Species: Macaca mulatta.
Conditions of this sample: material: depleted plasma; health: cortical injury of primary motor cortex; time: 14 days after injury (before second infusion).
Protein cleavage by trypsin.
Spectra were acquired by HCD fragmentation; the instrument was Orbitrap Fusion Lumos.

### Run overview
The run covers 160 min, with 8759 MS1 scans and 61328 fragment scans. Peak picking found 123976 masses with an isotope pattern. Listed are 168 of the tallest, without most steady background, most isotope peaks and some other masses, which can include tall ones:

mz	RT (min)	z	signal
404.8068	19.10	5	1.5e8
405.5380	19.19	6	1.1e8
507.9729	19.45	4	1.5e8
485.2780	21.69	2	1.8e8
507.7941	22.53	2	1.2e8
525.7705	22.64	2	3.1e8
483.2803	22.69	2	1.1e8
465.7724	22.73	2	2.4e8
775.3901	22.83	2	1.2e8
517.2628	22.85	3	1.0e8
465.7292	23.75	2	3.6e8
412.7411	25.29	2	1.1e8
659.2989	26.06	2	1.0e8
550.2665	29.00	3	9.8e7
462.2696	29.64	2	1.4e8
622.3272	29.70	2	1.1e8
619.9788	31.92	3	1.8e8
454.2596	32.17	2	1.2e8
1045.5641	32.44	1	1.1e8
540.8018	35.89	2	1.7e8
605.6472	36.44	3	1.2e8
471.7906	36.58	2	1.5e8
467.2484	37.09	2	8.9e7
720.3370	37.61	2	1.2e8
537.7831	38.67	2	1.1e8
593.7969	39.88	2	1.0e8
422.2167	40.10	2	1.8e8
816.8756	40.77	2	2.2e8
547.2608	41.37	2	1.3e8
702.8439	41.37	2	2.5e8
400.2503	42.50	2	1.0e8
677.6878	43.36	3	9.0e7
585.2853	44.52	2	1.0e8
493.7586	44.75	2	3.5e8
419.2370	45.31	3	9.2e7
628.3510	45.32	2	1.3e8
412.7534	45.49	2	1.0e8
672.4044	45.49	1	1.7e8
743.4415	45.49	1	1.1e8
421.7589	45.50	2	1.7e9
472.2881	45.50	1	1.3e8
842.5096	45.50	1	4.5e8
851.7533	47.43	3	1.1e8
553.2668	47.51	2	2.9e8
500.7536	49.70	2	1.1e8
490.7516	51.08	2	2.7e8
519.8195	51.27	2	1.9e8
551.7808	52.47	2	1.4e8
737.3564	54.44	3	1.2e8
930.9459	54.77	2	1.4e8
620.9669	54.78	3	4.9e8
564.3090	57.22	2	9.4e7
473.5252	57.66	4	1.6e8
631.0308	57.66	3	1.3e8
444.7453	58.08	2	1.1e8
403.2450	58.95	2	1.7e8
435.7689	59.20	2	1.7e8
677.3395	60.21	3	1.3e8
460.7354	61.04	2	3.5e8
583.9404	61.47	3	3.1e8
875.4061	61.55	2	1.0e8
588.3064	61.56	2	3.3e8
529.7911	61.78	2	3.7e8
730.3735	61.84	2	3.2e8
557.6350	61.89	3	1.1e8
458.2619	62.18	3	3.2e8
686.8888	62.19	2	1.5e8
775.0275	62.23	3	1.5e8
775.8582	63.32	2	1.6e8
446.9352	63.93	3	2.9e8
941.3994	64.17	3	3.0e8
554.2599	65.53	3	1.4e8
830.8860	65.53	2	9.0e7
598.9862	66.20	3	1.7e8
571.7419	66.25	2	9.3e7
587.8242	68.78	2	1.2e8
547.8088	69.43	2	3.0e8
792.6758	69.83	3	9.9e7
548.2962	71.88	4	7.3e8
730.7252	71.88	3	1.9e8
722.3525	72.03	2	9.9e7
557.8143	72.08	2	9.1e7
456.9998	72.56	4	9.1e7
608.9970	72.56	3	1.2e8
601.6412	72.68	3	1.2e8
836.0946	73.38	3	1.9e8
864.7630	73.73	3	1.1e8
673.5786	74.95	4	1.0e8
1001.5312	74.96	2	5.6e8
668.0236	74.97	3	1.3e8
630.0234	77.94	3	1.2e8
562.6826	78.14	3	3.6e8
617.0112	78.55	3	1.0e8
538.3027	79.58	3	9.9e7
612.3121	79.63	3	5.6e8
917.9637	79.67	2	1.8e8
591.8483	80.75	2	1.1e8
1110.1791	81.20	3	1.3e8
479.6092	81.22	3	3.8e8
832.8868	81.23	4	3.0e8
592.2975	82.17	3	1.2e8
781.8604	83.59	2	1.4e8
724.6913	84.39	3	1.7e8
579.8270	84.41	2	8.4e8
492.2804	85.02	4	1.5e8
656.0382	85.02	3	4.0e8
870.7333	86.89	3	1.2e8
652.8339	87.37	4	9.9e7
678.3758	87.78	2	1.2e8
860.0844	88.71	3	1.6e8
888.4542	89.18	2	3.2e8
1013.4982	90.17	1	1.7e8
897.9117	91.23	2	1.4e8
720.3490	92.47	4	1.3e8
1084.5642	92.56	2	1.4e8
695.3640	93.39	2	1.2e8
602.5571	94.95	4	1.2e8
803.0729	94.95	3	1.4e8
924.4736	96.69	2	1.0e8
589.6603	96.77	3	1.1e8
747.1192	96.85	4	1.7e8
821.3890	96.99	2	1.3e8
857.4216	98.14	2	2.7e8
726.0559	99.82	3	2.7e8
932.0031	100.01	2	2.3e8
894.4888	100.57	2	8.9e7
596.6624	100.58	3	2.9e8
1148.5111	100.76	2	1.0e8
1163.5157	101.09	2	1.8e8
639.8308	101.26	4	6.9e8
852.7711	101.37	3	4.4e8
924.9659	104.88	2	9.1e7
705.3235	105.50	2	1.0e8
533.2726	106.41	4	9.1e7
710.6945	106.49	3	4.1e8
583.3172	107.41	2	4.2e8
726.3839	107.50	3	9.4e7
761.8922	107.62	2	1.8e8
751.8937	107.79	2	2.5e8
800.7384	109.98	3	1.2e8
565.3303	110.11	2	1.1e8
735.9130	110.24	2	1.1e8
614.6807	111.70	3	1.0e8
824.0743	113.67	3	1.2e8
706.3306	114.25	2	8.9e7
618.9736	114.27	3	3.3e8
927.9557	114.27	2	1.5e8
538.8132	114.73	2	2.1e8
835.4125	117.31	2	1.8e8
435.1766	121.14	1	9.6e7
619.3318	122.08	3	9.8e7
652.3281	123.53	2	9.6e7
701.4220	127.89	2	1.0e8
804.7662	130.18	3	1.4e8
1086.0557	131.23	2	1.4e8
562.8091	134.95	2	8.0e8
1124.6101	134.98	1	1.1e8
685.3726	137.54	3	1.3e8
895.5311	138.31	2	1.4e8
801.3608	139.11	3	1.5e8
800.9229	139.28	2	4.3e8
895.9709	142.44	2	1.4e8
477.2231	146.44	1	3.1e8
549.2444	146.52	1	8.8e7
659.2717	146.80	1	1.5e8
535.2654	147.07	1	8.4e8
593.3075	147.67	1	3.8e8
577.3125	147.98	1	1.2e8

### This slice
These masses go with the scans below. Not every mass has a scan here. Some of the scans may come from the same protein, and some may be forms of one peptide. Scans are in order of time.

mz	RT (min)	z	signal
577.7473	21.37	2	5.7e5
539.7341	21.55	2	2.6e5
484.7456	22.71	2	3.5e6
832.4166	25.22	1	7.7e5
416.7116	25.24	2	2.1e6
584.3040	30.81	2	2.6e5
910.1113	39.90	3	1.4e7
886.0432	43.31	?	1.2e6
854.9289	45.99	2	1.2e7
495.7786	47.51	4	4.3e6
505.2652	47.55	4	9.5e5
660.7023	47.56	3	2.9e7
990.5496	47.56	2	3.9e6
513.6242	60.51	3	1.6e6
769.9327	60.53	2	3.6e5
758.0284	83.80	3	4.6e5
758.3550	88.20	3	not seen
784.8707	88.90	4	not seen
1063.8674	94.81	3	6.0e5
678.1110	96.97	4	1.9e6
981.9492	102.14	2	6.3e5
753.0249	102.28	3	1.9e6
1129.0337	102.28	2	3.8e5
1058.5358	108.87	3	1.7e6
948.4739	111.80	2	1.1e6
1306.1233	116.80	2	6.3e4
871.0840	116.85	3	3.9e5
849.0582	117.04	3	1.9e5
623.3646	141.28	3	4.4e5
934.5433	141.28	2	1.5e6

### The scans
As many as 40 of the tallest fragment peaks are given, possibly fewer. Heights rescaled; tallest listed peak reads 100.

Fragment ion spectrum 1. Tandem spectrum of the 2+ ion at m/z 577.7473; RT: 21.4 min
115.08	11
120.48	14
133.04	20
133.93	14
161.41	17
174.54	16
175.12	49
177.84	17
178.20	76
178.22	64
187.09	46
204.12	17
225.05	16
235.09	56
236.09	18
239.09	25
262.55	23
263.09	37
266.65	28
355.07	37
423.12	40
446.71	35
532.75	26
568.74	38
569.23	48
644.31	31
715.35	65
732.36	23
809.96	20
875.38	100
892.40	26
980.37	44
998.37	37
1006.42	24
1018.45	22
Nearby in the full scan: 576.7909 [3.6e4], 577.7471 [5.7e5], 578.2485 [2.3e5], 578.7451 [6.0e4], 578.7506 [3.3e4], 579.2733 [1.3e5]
Candidates:
* MMC(+57.02)AESNRR: highly likely, 90%
Fragment assignments:
175.12: y1
266.65: y4++
892.40: y7
446.71: y7++
263.09: b2
423.12: b3
980.37: b8
644.31: y5-NH3
715.35: y6-NH3
875.38: y7-NH3
1006.42: y8-NH3
235.09: a2
568.74: parent-H2O++
569.23: parent-NH3++
133.04: imm(C(cam))

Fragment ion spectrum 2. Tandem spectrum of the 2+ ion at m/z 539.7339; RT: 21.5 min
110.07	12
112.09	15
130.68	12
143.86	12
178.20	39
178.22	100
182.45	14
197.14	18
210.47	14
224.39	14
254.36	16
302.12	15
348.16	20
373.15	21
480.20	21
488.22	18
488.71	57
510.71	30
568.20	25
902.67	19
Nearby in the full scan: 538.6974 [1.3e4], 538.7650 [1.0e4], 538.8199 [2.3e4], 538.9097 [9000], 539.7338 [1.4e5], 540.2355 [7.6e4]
Candidates: not identified

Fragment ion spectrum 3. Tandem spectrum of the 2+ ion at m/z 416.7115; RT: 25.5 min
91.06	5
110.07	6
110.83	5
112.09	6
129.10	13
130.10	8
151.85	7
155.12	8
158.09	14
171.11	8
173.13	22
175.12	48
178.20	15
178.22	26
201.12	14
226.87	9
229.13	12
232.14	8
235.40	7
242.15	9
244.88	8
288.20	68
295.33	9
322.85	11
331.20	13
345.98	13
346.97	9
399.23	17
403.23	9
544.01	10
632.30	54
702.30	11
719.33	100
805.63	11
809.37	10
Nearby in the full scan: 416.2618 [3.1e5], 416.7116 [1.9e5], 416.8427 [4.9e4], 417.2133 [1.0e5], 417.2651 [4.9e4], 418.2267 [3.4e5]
Candidates:
* LSNDDLR: almost certain, 98%
Fragment assignments:
175.12: y1
288.20: y2
403.23: y3
632.30: y5
719.33: y6
201.12: b2
158.09: y1-NH3
702.30: y6-NH3
173.13: a2
112.09: imm(R-NH3)

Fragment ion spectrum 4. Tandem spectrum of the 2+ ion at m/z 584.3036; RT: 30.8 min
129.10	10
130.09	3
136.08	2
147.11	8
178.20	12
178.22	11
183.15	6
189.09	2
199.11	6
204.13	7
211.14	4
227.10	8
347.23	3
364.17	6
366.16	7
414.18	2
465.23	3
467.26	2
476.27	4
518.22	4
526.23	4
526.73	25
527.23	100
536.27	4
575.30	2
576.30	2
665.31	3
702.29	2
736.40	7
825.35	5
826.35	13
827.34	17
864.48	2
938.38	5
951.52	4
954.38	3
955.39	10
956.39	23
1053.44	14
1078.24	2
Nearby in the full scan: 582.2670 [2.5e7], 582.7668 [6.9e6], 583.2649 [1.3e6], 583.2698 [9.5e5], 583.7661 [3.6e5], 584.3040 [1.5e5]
Candidates:
* DTSKNQFSLK: highly likely, 90%
Fragment assignments:
147.11: y1
347.23: y3
736.40: y6
864.48: y7
951.52: y8
476.27: y8++
129.10: y1-H2O
130.09: y1-NH3
467.26: y8-H2O++
189.09: a2
575.30: parent-H2O++

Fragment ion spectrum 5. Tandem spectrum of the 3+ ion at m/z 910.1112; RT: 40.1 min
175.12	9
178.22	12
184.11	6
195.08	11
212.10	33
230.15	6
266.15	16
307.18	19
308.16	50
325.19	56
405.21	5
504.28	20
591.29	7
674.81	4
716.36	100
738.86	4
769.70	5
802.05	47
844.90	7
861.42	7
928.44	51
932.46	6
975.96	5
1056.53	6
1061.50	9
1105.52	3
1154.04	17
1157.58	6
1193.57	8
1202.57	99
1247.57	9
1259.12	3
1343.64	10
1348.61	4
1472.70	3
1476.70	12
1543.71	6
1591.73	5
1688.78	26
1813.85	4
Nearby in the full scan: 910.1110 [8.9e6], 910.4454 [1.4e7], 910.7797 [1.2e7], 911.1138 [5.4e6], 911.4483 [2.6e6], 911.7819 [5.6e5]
Candidates: none found

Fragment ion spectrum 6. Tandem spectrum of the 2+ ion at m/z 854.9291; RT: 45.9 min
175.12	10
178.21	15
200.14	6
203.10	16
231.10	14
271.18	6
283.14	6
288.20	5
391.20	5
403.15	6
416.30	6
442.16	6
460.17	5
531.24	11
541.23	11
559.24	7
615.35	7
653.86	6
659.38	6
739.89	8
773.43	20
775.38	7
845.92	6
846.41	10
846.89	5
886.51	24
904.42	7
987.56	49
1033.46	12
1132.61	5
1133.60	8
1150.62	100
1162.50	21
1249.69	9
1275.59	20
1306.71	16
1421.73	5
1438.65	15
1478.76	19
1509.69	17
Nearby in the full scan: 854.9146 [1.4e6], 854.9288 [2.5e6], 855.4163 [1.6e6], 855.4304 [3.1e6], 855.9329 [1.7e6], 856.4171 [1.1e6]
Candidates: unassigned
Some peaks fit a peptide that may have been co-isolated: AKAYLEEEC(+57.02)PETLR (2+), giving y1 175.12, b2 200.14, b3 271.18, y2 288.20, y5 615.35, y6 775.38, y7 904.42, y8 1033.46, y9 1162.50, y10 1275.59, y11 1438.65, y12 1509.69

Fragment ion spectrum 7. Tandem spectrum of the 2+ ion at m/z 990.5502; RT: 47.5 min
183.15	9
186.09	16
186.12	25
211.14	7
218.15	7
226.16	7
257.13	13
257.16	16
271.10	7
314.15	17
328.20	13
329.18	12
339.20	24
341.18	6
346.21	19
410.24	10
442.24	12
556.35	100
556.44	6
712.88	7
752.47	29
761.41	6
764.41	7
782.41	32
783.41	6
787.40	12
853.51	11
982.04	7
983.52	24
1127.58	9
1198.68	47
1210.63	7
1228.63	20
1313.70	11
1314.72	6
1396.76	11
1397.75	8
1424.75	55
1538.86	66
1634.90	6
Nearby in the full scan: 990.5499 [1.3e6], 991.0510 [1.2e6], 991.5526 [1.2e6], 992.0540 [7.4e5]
Candidates:
* ANAGKPKDPTFTPVPIQAK: almost certain, 99%
Fragment assignments:
218.15: y2
346.21: y3
556.35: y5
752.47: y7
853.51: y8
1198.68: y11
1313.70: y12
1538.86: y14
186.09: b2
257.13: b3
314.15: b4
442.24: b5
782.41: b8
1127.58: b11
1228.63: b12
1424.75: b14
712.88: b14++
761.41: b15++
1634.90: b16
328.20: y3-H2O
329.18: y3-NH3
764.41: b8-H2O
1396.76: a14
982.04: parent-NH3++
183.15: int PI-CO
186.12: int GK
211.14: int PI
226.16: int KP
257.16: int AGK
339.20: int PIQ
341.18: int PKD
410.24: int PIQA

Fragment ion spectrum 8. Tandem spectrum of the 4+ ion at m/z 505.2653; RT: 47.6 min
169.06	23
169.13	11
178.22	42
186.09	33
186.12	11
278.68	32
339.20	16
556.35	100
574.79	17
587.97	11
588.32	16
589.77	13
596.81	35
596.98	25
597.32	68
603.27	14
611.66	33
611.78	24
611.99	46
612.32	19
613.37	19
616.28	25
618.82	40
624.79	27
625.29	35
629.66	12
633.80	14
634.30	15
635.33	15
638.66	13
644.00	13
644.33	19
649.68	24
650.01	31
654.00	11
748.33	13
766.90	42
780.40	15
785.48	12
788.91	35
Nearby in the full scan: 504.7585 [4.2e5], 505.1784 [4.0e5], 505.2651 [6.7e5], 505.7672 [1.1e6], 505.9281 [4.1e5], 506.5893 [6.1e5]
Candidates:
* ANAGKPKDPTFTPVPIQAK with a calcium ion in place of two protons (+37.947 Da); the site is not settled: about even, 40%
* other: about even, 60%
Fragment assignments:
556.35: y5
278.68: y5++
788.91: y14++
587.97: y16+++
611.66: y17+++
649.68: y18+++
186.09: b2
633.80: b12++
780.40: y14-NH3++
169.06: b2-NH3
624.79: b12-H2O++
625.29: b12-NH3++
339.20: int PIQ
611.99: y17+++ 13C
634.30: b12++ 13C
650.01: y18+++ 13C

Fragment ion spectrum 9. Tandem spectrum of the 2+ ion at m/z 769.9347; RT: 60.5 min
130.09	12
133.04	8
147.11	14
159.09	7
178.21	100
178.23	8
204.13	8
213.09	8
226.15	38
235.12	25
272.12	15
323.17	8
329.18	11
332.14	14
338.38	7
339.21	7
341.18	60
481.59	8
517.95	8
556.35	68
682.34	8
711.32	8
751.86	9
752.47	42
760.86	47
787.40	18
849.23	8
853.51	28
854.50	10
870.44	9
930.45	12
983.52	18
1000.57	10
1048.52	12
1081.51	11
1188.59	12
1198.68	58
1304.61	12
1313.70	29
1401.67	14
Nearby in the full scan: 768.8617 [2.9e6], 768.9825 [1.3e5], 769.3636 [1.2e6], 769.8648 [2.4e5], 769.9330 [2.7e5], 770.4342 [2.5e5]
Against scan 7, the neutral mass is about 441.23 Da lighter. Recurring here: scan 7's y5, y7, y8, y11 and y12. Shifted by that mass: that scan's b8 to 341.18 (b3 here), b12 to 787.40 (b7 here), b14 to 983.52 (b9 here).
Candidates:
* PKDPTFTPVPIQAK: almost certain, 99%
Fragment assignments:
147.11: y1
556.35: y5
752.47: y7
853.51: y8
1198.68: y11
1313.70: y12
226.15: b2
341.18: b3
787.40: b7
983.52: b9
130.09: y1-NH3
329.18: y3-NH3
323.17: b3-H2O
213.09: int DP
339.21: int PIQ

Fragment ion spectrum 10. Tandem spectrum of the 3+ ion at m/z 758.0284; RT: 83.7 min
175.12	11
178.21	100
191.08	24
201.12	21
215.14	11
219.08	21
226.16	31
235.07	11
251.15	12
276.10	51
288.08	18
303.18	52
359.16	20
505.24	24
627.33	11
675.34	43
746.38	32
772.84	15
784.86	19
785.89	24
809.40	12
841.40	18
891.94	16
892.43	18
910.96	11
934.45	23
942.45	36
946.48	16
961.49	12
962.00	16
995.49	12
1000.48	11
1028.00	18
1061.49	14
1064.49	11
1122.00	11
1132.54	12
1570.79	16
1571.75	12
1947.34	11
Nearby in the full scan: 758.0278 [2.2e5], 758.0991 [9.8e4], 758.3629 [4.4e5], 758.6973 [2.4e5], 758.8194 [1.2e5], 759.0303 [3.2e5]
Candidates:
* SMGITTLFDKNGNM(+15.99)AGISDQR: almost certain, 99%
Fragment assignments:
175.12: y1
303.18: y2
505.24: y4
675.34: y6
746.38: y7
1064.49: y10
784.86: y14++
841.40: y15++
891.94: y16++
942.45: y17++
219.08: b2
276.10: b3
1000.48: y10-CH4SO
809.40: y15-CH4SO++
191.08: a2
201.12: int IS
215.14: int IT

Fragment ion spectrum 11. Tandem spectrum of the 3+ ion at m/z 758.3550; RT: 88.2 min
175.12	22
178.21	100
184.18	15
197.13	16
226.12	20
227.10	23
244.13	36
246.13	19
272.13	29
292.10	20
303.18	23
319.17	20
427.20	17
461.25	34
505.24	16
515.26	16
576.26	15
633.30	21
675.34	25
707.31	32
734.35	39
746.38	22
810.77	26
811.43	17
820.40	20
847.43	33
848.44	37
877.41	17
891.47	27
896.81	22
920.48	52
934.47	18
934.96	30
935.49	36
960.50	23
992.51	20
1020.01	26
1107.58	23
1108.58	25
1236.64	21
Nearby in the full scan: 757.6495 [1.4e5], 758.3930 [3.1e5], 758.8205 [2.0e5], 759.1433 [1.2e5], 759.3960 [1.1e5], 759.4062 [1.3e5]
Compared with scan 10, the neutral mass is about 0.98 Da heavier. The peaks in common include that scan's y1, y2, y4, y6 and y7.
Candidates:
* SM(+15.99)GITTLFDKN(+0.98)GNMAGISDQR: more likely than not, 65%
* SM(+15.99)GITTLFDKNGN(+0.98)MAGISDQR: less likely, 15%
* other: less likely, 20%
Fragment assignments under the best match:
175.12: y1
303.18: y2
505.24: y4
675.34: y6
746.38: y7
877.41: y8
934.96: y17++
1020.01: y19++
292.10: b3
633.30: b12-NH3++

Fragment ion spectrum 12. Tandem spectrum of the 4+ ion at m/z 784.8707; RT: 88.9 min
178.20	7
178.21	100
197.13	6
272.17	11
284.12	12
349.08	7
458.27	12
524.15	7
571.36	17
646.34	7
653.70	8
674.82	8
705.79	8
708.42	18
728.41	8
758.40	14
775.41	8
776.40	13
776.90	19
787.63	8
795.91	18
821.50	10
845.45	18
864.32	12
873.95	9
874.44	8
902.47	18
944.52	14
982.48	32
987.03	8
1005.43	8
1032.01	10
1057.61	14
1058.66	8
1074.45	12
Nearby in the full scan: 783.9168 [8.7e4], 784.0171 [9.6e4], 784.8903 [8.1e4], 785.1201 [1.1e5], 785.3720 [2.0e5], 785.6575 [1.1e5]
Candidates:
* DSC(+57.02)KGDSGGPLVC(+57.02)GGVLEGVVTSGSRVC(+57.02)GNR: highly likely, 90%
Fragment assignments:
646.34: y12++
795.91: y15++
845.45: y16++
873.95: y17++
902.47: y18++
982.48: y19++
1032.01: y20++
758.40: y22+++
864.32: b9
1074.45: b11

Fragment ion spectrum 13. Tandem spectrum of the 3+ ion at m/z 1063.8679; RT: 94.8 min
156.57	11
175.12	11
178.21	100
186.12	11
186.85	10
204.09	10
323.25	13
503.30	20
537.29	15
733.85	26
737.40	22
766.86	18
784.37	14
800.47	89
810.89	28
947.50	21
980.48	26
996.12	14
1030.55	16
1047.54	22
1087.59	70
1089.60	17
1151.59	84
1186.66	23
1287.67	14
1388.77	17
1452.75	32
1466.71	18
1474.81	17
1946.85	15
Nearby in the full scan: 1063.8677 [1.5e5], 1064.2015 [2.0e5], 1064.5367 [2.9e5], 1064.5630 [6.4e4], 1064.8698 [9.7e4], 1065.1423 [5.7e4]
Candidates:
* HQGTITVNEEGTQATAVTTVGFM(+15.99)PLSTQVR: highly likely, 90%
Fragment assignments:
175.12: y1
503.30: y4
800.47: y7
947.50: y8
1151.59: y10
1452.75: y13
537.29: b5
737.40: b7
980.48: b9
1466.71: b14
733.85: b14++
784.37: b15++
1087.59: y10-CH4SO
1186.66: y11-CH4SO
204.09: b4-NH3++
810.89: b16-H2O++

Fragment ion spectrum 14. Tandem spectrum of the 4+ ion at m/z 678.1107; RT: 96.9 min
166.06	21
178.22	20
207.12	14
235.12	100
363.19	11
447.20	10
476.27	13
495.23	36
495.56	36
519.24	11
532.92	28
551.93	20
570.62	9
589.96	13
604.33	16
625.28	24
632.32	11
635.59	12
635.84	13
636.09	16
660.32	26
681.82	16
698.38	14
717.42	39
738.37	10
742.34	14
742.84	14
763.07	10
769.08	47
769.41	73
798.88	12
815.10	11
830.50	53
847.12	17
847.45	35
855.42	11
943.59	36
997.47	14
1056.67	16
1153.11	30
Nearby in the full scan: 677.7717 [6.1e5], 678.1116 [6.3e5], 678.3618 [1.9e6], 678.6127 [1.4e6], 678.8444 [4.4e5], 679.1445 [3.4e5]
Candidates:
* AVPHPDSRPDTIDHDLLLLQLSEK: highly likely, 90%
Fragment assignments:
363.19: y3
476.27: y4
604.33: y5
717.42: y6
830.50: y7
943.59: y8
1056.67: y9
698.38: y18+++
1153.11: y20++
769.08: y20+++
847.12: y22+++
635.59: y22++++
551.93: b15+++
447.20: int PHPD
635.84: y22++++ 13C
636.09: y22++++ 13C2
769.41: y20+++ 13C
847.45: y22+++ 13C

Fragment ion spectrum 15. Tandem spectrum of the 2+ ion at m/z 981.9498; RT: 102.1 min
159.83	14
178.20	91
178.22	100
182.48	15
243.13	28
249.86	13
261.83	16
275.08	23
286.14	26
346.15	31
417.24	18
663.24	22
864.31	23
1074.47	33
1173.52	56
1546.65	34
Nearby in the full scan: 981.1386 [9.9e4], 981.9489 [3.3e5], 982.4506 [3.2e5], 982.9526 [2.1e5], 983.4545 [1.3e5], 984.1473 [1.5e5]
Candidates:
* DSC(+57.02)KGDSGGPLVC(+57.02)GGVLEGV: highly likely, 90%
Fragment assignments:
417.24: y4
663.24: b6
864.31: b9
1074.47: b11
1173.52: b12
1546.65: b16
286.14: y3-H2O
275.08: int C(+57.02)GG
346.15: int C(+57.02)KG

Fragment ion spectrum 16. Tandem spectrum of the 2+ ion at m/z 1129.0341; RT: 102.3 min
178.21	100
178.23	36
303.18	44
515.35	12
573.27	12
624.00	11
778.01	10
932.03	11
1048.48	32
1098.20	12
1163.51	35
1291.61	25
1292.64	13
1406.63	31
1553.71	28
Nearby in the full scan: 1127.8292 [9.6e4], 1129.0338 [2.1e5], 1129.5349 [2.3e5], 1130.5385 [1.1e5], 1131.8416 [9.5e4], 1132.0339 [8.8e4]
Candidates:
* SMGITTLFDKN(+0.98)GNMAGISDQR: highly likely, 90%
Fragment assignments:
303.18: y2
1048.48: y10
1163.51: y11
1291.61: y12
1406.63: y13
1553.71: y14
573.27: b6-H2O

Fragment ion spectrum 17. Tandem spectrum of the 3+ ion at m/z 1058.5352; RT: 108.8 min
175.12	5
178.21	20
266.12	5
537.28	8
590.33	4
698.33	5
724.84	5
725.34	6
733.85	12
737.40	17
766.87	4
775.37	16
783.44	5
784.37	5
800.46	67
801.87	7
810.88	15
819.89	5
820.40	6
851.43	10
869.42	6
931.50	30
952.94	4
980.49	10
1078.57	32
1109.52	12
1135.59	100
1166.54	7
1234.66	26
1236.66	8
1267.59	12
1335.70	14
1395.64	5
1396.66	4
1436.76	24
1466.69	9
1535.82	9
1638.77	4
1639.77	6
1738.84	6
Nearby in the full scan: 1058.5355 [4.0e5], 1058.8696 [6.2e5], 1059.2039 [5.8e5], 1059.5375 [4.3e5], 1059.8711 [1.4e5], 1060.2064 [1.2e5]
Against scan 13, this peptide measures about 16.00 Da lighter. The peaks in common include that scan's b5, b7, b9, b14, b14++, b15++, y1 and y7. Moved by the same mass: that scan's y8 to 931.50, y10 to 1135.59, y13 to 1436.76.
Candidates:
* HQGTITVNEEGTQATAVTTVGFMPLSTQVR: almost certain, 99%
Fragment assignments:
175.12: y1
590.33: y5
800.46: y7
931.50: y8
1078.57: y9
1135.59: y10
1234.66: y11
1335.70: y12
1436.76: y13
1535.82: y14
266.12: b2
537.28: b5
737.40: b7
851.43: b8
980.49: b9
1109.52: b10
1166.54: b11
1267.59: b12
1395.64: b13
698.33: b13++
1466.69: b14
733.85: b14++
784.37: b15++
1638.77: b16
819.89: b16++
869.42: b17++
783.44: y7-NH3
724.84: b14-H2O++
725.34: b14-NH3++
775.37: b15-H2O++
810.88: b16-H2O++
1639.77: b16 13C

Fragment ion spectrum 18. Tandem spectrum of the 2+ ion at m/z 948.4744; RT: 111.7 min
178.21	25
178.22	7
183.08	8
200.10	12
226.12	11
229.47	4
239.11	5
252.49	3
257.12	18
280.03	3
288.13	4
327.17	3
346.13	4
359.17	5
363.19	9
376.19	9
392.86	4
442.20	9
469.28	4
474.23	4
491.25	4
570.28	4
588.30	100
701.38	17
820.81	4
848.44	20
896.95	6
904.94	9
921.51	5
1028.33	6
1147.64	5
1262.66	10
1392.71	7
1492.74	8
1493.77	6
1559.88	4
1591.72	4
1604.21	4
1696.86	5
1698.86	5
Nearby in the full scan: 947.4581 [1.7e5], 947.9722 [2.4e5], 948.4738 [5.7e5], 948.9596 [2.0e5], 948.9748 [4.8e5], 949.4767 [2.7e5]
Candidates:
* AQGFTEDSIVFLPQTDK: almost certain, 99%
Fragment assignments:
363.19: y3
491.25: y4
588.30: y5
701.38: y6
848.44: y7
1147.64: y10
1262.66: y11
1492.74: y13
1696.86: y15
200.10: b2
257.12: b3
474.23: y4-NH3
570.28: y5-H2O
183.08: b2-NH3
239.11: b3-H2O
226.12: int PQ
327.17: int PQT
442.20: int PQTD

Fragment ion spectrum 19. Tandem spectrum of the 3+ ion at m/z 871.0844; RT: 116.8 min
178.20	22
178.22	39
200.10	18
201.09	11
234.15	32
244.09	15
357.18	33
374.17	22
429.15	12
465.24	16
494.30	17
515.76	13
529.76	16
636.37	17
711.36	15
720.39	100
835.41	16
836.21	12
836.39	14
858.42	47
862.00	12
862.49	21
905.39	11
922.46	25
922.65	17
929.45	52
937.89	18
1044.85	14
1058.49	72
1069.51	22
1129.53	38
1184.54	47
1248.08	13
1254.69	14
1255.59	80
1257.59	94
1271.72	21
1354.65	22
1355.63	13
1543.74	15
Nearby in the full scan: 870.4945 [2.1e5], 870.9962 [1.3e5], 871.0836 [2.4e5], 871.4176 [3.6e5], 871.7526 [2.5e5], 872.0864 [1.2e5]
Candidates:
* VREYYFAEAQVADFSDPEFISK: almost certain, 99%
Fragment assignments:
234.15: y2
494.30: y4
720.39: y6
835.41: y7
922.46: y8
1069.51: y9
1184.54: y10
1255.59: y11
1354.65: y12
711.36: b5
858.42: b6
929.45: b7
465.24: b7++
1058.49: b8
529.76: b8++
1129.53: b9
1257.59: b10
1248.08: y21-NH3++
836.39: b14-H2O++
200.10: int AQ
201.09: int AE
374.17: int PEF

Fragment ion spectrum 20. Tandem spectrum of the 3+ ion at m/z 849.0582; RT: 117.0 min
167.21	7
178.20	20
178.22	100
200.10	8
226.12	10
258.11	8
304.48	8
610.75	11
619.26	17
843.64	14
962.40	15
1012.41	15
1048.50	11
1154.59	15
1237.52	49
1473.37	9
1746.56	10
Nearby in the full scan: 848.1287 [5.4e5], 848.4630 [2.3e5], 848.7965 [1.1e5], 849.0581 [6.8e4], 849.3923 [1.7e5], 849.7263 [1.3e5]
Compared with scan 18, the neutral mass is about 649.22 Da heavier. The peaks in common include that scan's b2. Shifted by that mass: scan 18's y3 to 1012.41 (y8 here), y5 to 1237.52 (y10 here).
Candidates:
* AQGFTEDSIVFLPQTDKC(+57.02)MTEQ: about even, 60%
* other: about even, 40%
Fragment assignments:
1012.41: y8
1237.52: y10
619.26: y10++
200.10: b2
1048.50: b10
258.11: y2-H2O
610.75: y10-NH3++

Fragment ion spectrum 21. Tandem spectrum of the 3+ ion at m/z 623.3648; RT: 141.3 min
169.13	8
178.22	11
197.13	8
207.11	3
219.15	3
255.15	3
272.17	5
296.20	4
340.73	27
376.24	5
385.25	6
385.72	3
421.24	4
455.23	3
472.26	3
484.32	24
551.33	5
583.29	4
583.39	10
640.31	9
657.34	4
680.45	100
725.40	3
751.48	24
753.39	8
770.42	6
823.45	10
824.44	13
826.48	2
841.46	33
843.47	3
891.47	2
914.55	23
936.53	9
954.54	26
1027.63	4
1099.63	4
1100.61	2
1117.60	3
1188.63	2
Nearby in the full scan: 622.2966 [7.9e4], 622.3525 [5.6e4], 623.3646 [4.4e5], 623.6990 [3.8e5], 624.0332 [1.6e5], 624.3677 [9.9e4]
Candidates:
* QPFVQGLALYAPVVLPR: almost certain, 99%
Fragment assignments:
272.17: y2
385.25: y3
484.32: y4
583.39: y5
680.45: y6
340.73: y6++
751.48: y7
376.24: y7++
914.55: y8
1027.63: y9
472.26: b4
657.34: b6
770.42: b7
841.46: b8
954.54: b9
1117.60: b10
255.15: y2-NH3
455.23: b4-NH3
583.29: b5-NH3
640.31: b6-NH3
753.39: b7-NH3
823.45: b8-H2O
824.44: b8-NH3
936.53: b9-H2O
169.13: int PV-CO
197.13: int PV
296.20: int PVV

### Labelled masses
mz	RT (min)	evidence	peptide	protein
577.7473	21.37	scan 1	MMC(+57.02)AESNRR	CFD
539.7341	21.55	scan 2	unknown	-
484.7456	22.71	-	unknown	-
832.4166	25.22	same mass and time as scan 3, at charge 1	LSNDDLR	AGT
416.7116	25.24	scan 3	LSNDDLR	AGT
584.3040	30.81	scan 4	DTSKNQFSLK	Ig-like domain-containing protein (A0A5F7ZS87)
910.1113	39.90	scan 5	unknown	-
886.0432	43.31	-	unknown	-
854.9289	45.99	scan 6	unknown	-
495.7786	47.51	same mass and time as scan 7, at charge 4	ANAGKPKDPTFTPVPIQAK	AGT
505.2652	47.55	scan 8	ANAGKPKDPTFTPVPIQAK with a calcium ion in place of two protons (+37.947 Da); the site is not settled (only a guess)	AGT, if the peptide is right
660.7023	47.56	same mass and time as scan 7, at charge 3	ANAGKPKDPTFTPVPIQAK	AGT
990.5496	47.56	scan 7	ANAGKPKDPTFTPVPIQAK	AGT
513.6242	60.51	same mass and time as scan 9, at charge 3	PKDPTFTPVPIQAK	AGT
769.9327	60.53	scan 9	PKDPTFTPVPIQAK	AGT
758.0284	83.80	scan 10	SMGITTLFDKNGNM(+15.99)AGISDQR	SERPIND1
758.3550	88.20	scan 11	SM(+15.99)GITTLFDKN(+0.98)GNMAGISDQR (uncertain)	SERPIND1, if the peptide is right
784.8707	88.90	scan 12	DSC(+57.02)KGDSGGPLVC(+57.02)GGVLEGVVTSGSRVC(+57.02)GNR	CFD
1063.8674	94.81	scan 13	HQGTITVNEEGTQATAVTTVGFM(+15.99)PLSTQVR	SERPIND1
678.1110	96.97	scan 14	AVPHPDSRPDTIDHDLLLLQLSEK	CFD
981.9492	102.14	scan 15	DSC(+57.02)KGDSGGPLVC(+57.02)GGVLEGV	CFD
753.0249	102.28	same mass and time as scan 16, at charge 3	SMGITTLFDKN(+0.98)GNMAGISDQR	SERPIND1
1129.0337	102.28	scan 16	SMGITTLFDKN(+0.98)GNMAGISDQR	SERPIND1
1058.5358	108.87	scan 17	HQGTITVNEEGTQATAVTTVGFMPLSTQVR	SERPIND1
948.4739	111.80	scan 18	AQGFTEDSIVFLPQTDK	Prostaglandin-H2 D-isomerase (G7NEV6)
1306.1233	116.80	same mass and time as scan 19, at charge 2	VREYYFAEAQVADFSDPEFISK	SERPIND1
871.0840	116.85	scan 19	VREYYFAEAQVADFSDPEFISK	SERPIND1
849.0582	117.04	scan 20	AQGFTEDSIVFLPQTDKC(+57.02)MTEQ (uncertain)	Prostaglandin-H2 D-isomerase (G7NEV6), if the peptide is right
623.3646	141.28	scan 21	QPFVQGLALYAPVVLPR	AGT
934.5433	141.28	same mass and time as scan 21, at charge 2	QPFVQGLALYAPVVLPR	AGT

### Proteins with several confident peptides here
- Scans 1, 12, 14 and 15: 4 peptides of Complement factor D (CFD, F6YBP7). These scans cover residues 107-130 and 200-239 of its 260 residues.
- Scans 3, 7, 9 and 21: 4 peptides of Angiotensinogen (AGT, G7MFR4). These scans cover residues 57-75, 221-237 and 414-420 of its 485 residues. Scan 8 may belong here too.
- Scans 10, 13, 16, 17 and 19: 3 peptides of Heparin cofactor 2 (SERPIND1, F6XIG8). These scans cover residues 240-261, 411-431 and 439-468 of its 499 residues. Scan 11 may belong here too.